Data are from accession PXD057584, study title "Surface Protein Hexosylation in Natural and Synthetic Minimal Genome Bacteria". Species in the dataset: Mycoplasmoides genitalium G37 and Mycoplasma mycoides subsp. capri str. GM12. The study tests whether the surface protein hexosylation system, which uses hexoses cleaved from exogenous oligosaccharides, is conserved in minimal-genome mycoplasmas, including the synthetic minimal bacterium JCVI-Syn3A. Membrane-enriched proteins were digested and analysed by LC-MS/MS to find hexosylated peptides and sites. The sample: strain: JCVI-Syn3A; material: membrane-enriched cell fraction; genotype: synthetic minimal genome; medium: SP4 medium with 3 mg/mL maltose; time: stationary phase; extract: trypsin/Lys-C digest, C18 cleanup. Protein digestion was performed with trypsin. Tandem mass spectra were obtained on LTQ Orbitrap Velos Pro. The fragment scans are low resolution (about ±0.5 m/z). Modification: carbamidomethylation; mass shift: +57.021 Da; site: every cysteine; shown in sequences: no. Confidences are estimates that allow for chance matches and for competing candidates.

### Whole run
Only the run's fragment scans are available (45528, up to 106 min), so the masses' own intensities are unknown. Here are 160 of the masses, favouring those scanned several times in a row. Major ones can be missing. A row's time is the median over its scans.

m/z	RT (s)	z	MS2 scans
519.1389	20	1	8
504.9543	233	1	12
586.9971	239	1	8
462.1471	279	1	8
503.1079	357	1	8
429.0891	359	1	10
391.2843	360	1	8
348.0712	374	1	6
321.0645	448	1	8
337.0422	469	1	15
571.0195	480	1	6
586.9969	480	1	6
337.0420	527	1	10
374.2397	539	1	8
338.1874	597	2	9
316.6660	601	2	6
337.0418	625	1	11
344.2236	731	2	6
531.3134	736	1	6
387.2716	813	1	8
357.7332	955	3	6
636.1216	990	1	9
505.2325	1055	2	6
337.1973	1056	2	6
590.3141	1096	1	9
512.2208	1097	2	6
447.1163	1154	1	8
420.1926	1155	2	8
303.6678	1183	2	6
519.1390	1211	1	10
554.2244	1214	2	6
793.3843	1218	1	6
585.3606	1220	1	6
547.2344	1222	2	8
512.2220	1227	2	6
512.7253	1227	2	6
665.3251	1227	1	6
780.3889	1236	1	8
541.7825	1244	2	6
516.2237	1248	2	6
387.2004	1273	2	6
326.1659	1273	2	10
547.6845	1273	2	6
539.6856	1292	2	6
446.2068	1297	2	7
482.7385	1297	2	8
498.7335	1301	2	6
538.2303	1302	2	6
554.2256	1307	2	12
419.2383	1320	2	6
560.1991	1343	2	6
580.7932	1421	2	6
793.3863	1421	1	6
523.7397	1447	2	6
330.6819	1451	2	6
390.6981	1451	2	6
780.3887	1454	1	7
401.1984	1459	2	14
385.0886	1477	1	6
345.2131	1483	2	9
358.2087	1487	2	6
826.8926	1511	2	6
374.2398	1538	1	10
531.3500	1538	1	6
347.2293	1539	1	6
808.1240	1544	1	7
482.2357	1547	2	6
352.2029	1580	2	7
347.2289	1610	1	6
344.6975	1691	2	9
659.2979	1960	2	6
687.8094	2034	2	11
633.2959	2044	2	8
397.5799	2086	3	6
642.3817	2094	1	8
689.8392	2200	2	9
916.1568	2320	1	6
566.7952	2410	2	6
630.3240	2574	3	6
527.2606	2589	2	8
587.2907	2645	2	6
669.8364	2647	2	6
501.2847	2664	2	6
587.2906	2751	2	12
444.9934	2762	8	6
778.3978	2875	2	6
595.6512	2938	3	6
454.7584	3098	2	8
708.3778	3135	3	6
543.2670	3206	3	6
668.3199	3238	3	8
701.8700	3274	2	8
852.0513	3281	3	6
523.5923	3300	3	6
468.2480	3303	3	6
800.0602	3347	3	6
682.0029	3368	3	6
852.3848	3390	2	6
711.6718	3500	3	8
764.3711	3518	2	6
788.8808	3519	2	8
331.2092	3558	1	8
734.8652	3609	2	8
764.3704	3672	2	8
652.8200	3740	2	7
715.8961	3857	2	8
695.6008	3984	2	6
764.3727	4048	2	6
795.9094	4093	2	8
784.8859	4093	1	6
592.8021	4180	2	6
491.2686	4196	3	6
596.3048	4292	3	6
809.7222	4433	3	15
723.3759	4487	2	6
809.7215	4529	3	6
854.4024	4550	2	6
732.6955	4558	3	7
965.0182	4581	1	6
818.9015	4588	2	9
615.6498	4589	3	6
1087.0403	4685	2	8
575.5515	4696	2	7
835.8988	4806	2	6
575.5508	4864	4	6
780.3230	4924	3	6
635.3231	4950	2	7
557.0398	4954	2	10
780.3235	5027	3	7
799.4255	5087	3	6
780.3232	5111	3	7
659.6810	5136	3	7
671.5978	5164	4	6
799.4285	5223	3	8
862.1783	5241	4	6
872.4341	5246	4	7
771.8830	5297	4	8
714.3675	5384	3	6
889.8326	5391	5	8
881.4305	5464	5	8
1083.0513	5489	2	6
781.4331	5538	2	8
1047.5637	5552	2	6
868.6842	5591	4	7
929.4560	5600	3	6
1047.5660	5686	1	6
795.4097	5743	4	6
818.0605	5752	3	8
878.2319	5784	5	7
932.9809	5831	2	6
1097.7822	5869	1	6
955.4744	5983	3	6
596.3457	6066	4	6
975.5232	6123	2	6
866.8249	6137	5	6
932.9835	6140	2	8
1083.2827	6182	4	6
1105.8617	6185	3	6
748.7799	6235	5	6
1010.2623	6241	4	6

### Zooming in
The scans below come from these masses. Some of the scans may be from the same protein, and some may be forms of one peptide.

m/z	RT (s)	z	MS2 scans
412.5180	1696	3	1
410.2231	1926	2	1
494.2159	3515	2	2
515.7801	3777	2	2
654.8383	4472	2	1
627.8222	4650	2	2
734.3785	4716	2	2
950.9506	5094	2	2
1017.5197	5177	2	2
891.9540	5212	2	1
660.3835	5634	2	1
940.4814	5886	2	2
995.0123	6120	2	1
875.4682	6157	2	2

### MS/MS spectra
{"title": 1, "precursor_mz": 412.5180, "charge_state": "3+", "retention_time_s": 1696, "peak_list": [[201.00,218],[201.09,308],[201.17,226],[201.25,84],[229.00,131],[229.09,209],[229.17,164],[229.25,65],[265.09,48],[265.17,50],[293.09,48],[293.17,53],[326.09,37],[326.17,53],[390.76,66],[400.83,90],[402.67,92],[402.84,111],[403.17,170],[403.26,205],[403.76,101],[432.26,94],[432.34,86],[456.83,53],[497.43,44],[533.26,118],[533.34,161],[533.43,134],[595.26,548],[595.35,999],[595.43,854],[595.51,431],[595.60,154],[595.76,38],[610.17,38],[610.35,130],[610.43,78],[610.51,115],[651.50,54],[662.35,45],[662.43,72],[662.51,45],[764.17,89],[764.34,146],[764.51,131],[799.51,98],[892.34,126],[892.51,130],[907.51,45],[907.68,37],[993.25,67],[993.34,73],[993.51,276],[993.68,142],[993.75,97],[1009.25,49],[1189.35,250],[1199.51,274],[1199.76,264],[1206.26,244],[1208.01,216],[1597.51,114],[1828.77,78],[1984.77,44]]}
Leading candidate: none found

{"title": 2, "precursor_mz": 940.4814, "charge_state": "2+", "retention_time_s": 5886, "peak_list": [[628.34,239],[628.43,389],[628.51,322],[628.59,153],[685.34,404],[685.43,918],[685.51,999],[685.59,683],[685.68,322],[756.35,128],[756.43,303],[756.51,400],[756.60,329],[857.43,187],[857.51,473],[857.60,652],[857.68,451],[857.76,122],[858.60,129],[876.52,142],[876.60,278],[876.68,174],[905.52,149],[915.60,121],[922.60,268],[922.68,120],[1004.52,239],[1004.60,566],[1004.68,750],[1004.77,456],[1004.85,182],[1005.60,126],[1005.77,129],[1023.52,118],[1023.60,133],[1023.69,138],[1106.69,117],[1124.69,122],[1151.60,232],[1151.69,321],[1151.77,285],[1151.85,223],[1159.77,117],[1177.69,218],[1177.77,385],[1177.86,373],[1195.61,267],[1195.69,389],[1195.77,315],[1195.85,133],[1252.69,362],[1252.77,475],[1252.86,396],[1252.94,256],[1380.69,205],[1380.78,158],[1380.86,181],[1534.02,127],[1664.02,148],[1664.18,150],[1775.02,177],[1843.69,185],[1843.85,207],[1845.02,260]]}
Leading candidate: DTLGLQTFFTAGPQEVR (probable)
Labelled peaks:
685.51,y6
756.51,y7
857.60,y8
1004.68,y9
1151.69,y10
1252.77,y11
1380.69,y12
1664.18,y15
876.60,b8
1023.69,b9
1124.69,b10
1195.69,b11
1106.69,b10-H2O
1177.77,b11-H2O
628.34,y5 or b6

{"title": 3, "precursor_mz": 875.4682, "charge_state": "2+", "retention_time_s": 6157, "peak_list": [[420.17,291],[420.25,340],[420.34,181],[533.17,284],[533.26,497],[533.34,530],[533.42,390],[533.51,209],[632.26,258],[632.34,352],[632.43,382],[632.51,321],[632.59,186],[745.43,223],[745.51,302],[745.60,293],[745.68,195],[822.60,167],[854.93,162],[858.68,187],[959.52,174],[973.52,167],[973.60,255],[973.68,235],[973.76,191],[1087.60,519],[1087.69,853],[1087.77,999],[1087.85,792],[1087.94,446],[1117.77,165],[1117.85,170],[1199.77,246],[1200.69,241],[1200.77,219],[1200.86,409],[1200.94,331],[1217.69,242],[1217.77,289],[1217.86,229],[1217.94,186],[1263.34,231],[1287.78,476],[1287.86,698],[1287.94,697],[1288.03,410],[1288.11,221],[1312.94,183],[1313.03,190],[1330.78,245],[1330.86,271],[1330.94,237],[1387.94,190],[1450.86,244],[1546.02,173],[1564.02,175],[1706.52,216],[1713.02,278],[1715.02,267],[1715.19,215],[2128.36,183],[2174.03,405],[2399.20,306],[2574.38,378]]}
Leading candidate: ADIYSINDLLVLGSEK (confident)
Labelled peaks:
420.25,y4
533.34,y5
632.43,y6
745.51,y7
858.68,y8
973.60,y9
1087.77,y10
1200.86,y11
1287.86,y12
1450.86,y13
1564.02,y14
1217.77,b11
1330.86,b12
1387.94,b13
1546.02,y14-H2O
1199.77,b11-H2O
1313.03,b12-H2O

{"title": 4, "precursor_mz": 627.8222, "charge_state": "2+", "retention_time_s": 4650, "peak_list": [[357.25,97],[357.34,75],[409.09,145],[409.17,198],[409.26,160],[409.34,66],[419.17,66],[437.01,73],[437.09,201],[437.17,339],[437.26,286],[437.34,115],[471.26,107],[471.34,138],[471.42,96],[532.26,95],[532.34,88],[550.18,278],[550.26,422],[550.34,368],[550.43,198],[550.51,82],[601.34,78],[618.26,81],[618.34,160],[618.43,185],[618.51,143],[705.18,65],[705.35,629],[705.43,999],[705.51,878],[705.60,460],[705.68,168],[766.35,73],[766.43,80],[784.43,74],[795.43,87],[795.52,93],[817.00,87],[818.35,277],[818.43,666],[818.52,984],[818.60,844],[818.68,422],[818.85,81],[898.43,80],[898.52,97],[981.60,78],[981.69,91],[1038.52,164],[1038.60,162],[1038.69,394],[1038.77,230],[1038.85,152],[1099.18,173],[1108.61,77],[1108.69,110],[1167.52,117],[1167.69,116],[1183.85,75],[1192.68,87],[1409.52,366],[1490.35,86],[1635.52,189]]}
Leading candidate: DTGYISFNPLK (confident)
Labelled peaks:
357.25,y3
471.34,y4
618.43,y5
705.43,y6
818.52,y7
981.69,y8
1038.69,y9
437.17,b4
550.26,b5
784.43,b7
898.52,b8
1108.69,b10
601.34,y5-NH3
419.17,b4-H2O
532.26,b5-H2O
766.43,b7-H2O
409.17,a4

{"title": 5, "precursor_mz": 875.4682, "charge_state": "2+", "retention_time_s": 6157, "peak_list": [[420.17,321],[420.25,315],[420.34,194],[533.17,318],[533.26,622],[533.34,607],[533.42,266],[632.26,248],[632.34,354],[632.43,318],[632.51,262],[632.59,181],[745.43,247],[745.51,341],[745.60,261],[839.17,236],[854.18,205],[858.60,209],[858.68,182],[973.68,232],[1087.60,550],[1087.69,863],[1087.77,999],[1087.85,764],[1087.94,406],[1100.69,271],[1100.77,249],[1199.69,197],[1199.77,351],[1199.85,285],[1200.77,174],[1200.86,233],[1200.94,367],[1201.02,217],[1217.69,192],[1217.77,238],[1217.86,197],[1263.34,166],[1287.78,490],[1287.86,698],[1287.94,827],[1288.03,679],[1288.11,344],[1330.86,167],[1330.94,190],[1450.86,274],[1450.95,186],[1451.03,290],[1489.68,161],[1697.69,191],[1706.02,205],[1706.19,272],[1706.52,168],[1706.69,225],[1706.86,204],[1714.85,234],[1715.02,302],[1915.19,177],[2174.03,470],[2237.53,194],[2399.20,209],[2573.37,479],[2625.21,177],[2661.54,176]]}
Same precursor as scan 3 and at about the same time. Shared peaks include that scan's y6, y7, y8, y9, y10, y11, y12 and y13.
Leading candidate: ADIYSINDLLVLGSEK (confident)
Labelled peaks:
420.17,y4
533.26,y5
632.34,y6
745.51,y7
858.60,y8
973.68,y9
1087.77,y10
1200.94,y11
1287.94,y12
1451.03,y13
1217.77,b11
1330.94,b12
1100.69,b10-H2O
1199.77,b11-H2O

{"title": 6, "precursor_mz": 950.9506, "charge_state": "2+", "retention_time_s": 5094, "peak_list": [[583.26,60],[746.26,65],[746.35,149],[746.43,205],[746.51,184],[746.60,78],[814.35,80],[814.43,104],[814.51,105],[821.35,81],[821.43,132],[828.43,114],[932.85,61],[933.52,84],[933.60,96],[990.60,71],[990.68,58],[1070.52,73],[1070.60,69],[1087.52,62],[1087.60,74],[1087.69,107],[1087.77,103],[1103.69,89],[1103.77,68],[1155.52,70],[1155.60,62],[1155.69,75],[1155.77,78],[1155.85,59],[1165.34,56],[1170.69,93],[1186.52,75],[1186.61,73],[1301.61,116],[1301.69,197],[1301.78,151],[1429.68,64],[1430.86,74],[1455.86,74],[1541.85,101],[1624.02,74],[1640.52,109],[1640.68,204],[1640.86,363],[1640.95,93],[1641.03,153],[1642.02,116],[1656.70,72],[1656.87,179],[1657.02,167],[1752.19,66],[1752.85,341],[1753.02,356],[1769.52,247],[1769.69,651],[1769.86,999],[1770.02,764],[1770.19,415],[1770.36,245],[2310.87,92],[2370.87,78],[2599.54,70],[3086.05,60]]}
Leading candidate: LDELEDVQNVYHNAEL (confident)
Labelled peaks:
583.26,y5
746.43,y6
1087.69,y9
1186.52,y10
1301.69,y11
1430.86,y12
814.51,b7
1155.77,b10
1455.86,b12
1640.86,b14
821.35,b14++
1769.86,b15
828.43,y7-NH3
1070.52,y9-NH3
1624.02,b14-NH3
1752.85,b15-NH3
1541.85,a13

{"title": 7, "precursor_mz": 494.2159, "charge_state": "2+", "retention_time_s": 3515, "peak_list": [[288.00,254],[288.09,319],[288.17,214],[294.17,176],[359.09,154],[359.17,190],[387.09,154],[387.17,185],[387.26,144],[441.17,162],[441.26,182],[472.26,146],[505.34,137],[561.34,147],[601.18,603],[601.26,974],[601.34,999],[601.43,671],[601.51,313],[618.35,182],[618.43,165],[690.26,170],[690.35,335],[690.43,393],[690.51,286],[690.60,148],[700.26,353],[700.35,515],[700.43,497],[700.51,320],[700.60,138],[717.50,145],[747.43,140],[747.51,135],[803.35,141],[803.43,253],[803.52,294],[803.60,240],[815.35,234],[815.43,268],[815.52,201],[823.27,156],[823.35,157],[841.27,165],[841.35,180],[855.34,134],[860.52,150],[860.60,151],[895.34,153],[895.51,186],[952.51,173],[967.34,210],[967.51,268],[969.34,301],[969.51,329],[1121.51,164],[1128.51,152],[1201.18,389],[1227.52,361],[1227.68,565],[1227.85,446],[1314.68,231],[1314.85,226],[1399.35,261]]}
Leading candidate: DGDVCFFK (probable)
Labelled peaks:
294.17,y2
441.26,y3
601.34,y4
700.35,y5
815.43,y6
288.09,b3
387.17,b4
841.35,b7
855.34,y7-NH3
823.35,b7-H2O

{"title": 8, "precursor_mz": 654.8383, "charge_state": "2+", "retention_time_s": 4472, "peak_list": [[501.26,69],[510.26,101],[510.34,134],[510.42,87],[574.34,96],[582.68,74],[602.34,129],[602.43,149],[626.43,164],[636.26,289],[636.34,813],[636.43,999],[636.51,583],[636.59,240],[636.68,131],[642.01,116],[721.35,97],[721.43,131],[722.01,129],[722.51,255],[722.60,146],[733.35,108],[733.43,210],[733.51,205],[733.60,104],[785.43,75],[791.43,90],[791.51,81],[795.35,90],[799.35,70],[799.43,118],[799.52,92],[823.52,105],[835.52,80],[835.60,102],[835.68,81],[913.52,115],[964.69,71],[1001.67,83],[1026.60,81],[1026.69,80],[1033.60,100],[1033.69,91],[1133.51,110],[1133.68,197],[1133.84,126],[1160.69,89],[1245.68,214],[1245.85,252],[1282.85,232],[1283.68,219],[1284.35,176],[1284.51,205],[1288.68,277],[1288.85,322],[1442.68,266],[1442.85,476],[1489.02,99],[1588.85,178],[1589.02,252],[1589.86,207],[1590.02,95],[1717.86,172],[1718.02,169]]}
Leading candidate: DNDEIVLYISK (probable)
Labelled peaks:
510.34,y4
722.51,y6
835.60,y7
964.69,y8
799.43,b7

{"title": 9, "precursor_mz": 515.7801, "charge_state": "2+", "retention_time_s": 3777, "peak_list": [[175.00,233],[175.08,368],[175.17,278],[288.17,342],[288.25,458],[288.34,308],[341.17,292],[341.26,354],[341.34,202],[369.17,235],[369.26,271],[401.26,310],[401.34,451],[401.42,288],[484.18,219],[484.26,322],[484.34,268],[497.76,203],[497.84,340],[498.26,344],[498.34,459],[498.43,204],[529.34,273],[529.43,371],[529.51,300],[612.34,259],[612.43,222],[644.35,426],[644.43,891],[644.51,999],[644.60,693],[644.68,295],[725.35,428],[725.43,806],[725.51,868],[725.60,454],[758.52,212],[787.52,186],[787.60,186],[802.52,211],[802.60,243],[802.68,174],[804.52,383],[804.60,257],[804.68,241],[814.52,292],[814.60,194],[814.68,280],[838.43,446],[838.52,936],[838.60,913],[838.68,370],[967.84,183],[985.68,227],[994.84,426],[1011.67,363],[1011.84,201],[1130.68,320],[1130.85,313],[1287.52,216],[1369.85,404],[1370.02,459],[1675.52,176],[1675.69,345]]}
Leading candidate: ESGLDQLIR (probable)
Labelled peaks:
175.08,y1
288.25,y2
401.34,y3
529.43,y4
644.51,y5
814.52,y7
369.26,b4-H2O
484.26,b5-H2O
612.34,b6-H2O
725.43,b7-H2O
838.52,b8-H2O

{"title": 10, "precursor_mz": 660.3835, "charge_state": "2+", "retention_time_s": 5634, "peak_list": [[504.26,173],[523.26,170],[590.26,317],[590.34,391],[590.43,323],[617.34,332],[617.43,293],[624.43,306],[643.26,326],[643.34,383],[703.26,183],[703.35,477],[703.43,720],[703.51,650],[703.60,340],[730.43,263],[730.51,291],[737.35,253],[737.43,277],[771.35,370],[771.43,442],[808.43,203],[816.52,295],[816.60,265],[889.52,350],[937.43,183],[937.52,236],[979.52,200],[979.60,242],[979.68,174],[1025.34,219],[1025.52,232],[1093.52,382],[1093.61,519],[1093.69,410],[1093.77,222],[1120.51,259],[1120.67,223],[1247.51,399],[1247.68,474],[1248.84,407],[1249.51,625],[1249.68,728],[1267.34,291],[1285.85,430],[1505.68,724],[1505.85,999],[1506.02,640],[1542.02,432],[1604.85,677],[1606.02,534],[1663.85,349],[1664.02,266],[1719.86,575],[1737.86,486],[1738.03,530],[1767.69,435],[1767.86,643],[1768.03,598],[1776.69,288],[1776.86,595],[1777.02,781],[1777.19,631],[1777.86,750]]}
Leading candidate: LLNYLLDTLNK (likely)
Labelled peaks:
590.34,y5
703.43,y6
816.52,y7
979.60,y8
1093.61,y9
504.26,b4
617.34,b5
730.51,b6

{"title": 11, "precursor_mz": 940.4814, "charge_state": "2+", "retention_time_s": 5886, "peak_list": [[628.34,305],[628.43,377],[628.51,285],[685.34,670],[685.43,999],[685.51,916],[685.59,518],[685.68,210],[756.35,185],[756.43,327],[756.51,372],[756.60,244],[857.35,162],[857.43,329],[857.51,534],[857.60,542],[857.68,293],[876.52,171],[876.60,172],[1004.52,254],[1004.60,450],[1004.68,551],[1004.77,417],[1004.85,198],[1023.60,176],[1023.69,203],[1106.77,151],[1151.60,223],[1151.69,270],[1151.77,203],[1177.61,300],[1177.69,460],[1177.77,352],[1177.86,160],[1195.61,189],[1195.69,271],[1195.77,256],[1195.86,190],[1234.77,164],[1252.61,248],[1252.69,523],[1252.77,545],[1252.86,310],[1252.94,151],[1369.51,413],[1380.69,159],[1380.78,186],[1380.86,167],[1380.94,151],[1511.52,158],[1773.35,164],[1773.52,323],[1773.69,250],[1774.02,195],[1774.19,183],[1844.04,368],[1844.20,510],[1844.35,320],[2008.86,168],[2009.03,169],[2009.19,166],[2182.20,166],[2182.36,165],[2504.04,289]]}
Same precursor as scan 2 and at about the same time. Recurring here: scan 2's b11, y6, y7, y8, y9, y10, y11 and y12.
Leading candidate: DTLGLQTFFTAGPQEVR (probable)
Labelled peaks:
685.43,y6
756.51,y7
857.60,y8
1004.68,y9
1151.69,y10
1252.77,y11
1380.78,y12
876.60,b8
1023.69,b9
1195.69,b11
1106.77,b10-H2O
1177.69,b11-H2O
628.34,y5 or b6
1234.77,b12-H2O or y11-H2O

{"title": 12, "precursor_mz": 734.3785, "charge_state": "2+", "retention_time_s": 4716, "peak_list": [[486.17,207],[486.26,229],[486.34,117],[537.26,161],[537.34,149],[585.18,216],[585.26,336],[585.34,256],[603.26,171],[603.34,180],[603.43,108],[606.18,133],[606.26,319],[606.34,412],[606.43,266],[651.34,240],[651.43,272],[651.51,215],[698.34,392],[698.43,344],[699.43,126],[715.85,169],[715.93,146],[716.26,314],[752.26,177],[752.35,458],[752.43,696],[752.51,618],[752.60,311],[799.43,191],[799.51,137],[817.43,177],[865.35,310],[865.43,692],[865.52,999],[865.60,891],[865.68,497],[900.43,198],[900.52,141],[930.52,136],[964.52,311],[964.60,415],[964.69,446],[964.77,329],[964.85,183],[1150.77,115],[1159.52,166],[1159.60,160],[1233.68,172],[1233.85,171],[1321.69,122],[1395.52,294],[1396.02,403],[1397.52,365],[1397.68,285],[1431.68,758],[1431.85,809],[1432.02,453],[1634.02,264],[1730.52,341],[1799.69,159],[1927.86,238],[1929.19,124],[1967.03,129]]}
Leading candidate: ESTWVLTNYNLK (confident)
Labelled peaks:
537.26,y4
651.43,y5
752.43,y6
865.52,y7
964.69,y8
1150.77,y9
603.34,b5
716.26,b6
817.43,b7
1321.69,b11
1233.68,y10-H2O
486.26,b4-H2O
585.26,b5-H2O
698.34,b6-H2O
799.43,b7-H2O

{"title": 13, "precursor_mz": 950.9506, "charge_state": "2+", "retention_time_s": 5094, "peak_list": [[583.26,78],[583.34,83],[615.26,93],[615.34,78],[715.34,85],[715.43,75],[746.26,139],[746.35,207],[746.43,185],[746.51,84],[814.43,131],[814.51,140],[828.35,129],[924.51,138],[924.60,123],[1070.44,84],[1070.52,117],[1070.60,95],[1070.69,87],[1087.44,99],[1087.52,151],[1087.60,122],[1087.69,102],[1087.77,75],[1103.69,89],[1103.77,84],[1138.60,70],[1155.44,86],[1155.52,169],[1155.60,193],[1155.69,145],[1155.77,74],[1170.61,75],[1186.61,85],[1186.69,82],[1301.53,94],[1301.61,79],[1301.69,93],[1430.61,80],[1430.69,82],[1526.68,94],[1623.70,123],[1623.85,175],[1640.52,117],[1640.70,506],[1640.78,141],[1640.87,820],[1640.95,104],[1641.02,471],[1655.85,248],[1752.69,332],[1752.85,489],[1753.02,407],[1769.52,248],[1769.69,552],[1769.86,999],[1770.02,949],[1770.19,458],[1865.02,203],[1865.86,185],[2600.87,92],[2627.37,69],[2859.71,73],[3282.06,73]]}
Same precursor as scan 6 and at about the same time. Recurring here: scan 6's b14, b15, y5, y6, y9, y10, y11 and y12.
Leading candidate: LDELEDVQNVYHNAEL (confident)
Labelled peaks:
583.34,y5
746.35,y6
1087.52,y9
1186.61,y10
1301.53,y11
1430.69,y12
715.34,b6
814.51,b7
1155.60,b10
1640.87,b14
1769.86,b15
1070.52,y9-NH3
1526.68,y13-NH3
1655.85,y14-NH3
924.51,b8-H2O
1138.60,b10-NH3
1623.85,b14-NH3
1752.85,b15-NH3

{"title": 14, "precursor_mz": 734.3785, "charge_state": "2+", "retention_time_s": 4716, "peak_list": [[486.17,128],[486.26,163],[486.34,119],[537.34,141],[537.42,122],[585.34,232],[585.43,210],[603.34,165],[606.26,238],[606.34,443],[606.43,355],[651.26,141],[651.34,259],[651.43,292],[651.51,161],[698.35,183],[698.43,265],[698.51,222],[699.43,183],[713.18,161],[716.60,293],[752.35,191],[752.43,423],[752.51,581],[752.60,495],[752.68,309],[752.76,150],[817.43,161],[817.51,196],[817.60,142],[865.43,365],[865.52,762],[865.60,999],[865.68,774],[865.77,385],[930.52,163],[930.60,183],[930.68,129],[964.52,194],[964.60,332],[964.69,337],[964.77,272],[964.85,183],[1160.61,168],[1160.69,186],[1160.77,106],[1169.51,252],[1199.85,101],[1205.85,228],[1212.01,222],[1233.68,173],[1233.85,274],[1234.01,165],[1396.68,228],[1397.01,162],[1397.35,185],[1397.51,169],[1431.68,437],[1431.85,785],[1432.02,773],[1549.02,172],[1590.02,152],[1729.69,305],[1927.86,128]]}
Same precursor as scan 12 and at about the same time. Shared peaks include scan 12's b5, b6, b7, y4, y5, y6, y7 and y8.
Leading candidate: ESTWVLTNYNLK (probable)
Labelled peaks:
537.34,y4
651.43,y5
752.51,y6
865.60,y7
964.69,y8
603.34,b5
716.60,b6
817.51,b7
1233.85,y10-H2O
486.26,b4-H2O
585.34,b5-H2O
698.43,b6-H2O

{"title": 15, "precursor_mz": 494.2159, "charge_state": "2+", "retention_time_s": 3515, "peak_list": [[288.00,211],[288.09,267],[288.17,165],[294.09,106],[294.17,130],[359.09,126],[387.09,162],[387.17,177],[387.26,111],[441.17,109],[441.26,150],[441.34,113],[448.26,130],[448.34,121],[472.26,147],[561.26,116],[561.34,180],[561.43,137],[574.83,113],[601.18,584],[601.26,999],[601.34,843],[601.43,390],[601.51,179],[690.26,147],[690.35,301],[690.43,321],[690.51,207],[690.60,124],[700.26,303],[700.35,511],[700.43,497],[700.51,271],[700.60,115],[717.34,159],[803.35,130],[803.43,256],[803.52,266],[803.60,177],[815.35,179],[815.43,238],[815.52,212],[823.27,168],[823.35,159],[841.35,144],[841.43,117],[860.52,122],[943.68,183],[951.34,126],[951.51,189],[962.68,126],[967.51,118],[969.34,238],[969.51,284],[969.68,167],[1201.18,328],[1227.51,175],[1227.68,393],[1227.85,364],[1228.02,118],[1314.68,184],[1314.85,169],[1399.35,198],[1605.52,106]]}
The same precursor as scan 7 and at about the same time. Recurring here: that scan's b3, b4, b7, y2, y3, y4, y5 and y6.
Leading candidate: DGDVCFFK (probable)
Labelled peaks:
294.17,y2
441.26,y3
601.26,y4
700.35,y5
815.43,y6
288.09,b3
387.17,b4
841.35,b7
823.27,b7-H2O

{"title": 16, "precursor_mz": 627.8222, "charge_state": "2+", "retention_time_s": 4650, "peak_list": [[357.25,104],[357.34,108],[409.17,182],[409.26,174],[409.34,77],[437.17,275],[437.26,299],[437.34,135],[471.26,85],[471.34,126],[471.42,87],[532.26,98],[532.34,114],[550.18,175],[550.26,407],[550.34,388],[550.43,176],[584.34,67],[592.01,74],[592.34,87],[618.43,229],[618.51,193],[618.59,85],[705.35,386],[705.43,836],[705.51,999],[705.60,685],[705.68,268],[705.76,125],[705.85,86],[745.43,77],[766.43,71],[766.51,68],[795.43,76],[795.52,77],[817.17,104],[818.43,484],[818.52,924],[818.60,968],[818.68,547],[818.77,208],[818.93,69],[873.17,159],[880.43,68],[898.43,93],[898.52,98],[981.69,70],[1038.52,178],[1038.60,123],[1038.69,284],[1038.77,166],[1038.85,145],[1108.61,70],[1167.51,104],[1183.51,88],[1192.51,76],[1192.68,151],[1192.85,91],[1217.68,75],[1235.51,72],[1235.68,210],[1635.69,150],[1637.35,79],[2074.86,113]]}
The same precursor as scan 4 and at about the same time. The peaks in common include scan 4's b10, y3, y4, y5, y6, y7, y8 and y9.
Leading candidate: DTGYISFNPLK (confident)
Labelled peaks:
357.34,y3
471.34,y4
618.43,y5
705.51,y6
818.60,y7
981.69,y8
1038.69,y9
437.26,b4
550.26,b5
898.52,b8
1108.61,b10
532.34,b5-H2O
766.43,b7-H2O
880.43,b8-H2O
409.17,a4

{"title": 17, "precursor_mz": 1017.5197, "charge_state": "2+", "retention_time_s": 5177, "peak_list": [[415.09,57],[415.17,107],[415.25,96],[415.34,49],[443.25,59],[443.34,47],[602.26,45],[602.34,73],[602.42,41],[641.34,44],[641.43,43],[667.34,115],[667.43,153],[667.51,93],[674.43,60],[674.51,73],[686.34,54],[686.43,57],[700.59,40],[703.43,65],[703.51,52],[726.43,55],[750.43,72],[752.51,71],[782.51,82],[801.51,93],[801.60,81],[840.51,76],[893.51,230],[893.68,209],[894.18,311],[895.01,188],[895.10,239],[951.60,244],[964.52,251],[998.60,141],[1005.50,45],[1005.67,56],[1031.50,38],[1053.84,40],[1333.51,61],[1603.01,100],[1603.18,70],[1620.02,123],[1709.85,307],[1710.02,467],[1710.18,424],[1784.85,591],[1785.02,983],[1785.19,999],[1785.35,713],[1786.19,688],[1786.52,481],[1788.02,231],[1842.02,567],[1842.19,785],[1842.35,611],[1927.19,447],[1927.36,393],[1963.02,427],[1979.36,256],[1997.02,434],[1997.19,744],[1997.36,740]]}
Leading candidate: unassigned

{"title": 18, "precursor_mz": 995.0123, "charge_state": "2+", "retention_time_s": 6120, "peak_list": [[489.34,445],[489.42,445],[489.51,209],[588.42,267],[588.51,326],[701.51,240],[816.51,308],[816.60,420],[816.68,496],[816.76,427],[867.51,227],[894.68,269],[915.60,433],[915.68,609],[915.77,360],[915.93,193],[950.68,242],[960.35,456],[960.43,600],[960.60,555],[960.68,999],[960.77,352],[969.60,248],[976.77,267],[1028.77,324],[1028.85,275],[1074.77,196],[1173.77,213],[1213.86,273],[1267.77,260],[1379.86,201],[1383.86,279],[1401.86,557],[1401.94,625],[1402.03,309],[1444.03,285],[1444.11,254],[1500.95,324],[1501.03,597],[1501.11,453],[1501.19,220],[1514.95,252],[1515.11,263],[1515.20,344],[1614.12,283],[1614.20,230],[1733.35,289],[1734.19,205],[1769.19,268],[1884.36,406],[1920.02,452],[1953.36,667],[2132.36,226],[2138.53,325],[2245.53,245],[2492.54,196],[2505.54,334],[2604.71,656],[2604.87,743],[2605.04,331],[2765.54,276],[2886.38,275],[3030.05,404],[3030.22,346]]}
Leading candidate: VDFIADDGQIVDIVIDNK (confident)
Labelled peaks:
489.42,y4
588.51,y5
701.51,y6
816.68,y7
915.68,y8
1028.77,y9
1213.86,y11
1444.03,y13
1515.20,y14
1074.77,b10
1173.77,b11
1401.94,b13
1501.03,b14
1614.12,b15
1383.86,b13-H2O

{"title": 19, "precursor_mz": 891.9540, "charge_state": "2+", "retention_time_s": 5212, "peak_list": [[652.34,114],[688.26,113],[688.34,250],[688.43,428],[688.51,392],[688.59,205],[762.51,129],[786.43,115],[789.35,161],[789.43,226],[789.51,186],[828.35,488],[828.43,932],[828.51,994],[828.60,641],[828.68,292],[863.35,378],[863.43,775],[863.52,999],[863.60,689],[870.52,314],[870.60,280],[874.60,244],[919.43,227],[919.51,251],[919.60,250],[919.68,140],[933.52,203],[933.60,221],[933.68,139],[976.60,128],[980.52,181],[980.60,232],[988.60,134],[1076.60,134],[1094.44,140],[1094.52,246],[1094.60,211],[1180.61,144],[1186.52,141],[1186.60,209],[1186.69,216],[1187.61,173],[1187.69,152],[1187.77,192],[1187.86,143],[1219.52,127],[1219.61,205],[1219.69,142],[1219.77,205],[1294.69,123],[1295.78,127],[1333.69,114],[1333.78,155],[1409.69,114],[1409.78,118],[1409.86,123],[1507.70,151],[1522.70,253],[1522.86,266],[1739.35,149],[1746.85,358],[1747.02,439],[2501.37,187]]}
Leading candidate: IFLNDSINDVYDLNK (likely)
Labelled peaks:
652.34,y5
980.60,y8
1180.61,y10
1295.78,y11
1294.69,b11
1076.60,y9-NH3
786.43,b7-NH3
1409.69,y12 or b12
1522.70,y13 or b13

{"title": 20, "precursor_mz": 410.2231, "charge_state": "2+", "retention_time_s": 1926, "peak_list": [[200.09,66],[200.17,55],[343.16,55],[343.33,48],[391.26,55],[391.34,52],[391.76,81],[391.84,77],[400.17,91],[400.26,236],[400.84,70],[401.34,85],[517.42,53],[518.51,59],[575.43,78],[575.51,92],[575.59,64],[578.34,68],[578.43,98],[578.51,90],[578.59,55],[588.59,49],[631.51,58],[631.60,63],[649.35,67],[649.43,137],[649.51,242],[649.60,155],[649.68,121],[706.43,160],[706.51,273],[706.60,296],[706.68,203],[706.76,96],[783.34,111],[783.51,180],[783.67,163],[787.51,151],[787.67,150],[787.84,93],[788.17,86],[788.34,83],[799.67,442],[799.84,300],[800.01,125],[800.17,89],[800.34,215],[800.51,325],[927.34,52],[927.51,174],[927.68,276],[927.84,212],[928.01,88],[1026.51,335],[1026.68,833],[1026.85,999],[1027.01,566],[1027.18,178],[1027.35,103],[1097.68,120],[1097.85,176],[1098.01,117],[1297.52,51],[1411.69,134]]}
Leading candidate: no confident match

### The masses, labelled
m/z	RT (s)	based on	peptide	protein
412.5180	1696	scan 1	unlabelled	-
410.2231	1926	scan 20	unlabelled	-
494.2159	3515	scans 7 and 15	DGDVCFFK	ychF
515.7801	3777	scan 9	ESGLDQLIR	ychF
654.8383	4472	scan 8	DNDEIVLYISK	Uncharacterized protein (A0AAE2EHN2)
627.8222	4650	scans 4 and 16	DTGYISFNPLK	Uncharacterized protein (A0AAE2EHN2)
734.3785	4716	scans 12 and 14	ESTWVLTNYNLK	Uncharacterized protein (A0AAE2EHN2)
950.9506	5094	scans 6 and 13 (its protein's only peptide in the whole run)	LDELEDVQNVYHNAEL	Probable transcriptional regulatory protein TS59_0427 (A0AAE2EJH2) (rests on one peptide)
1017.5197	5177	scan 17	unlabelled	-
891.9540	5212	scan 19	IFLNDSINDVYDLNK (uncertain)	Uncharacterized protein (A0AAE2EHN2), if the peptide is right
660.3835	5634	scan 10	LLNYLLDTLNK (uncertain)	ychF, if the peptide is right
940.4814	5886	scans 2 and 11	DTLGLQTFFTAGPQEVR	ychF
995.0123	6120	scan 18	VDFIADDGQIVDIVIDNK	Uncharacterized protein (A0AAE2EHN2)
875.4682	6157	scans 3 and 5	ADIYSINDLLVLGSEK	ychF

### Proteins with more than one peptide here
- Scans 2, 3, 5, 7, 9, 11 and 15: 4 peptides of Ribosome-binding ATPase YchF (ychF, A0AAE2JSX9, Mycoplasma mycoides). These scans cover residues 264-272, 276-292, 320-335 and 354-361 of its 364 residues. Scan 10 may belong here too.
- Scans 4, 8, 12, 14, 16 and 18: 4 peptides of Uncharacterized protein (TS59_0169, A0AAE2EHN2, Mycoplasma mycoides). These scans cover residues 20-37, 543-565 and 615-625 of its 632 residues. Scan 19 may belong here too.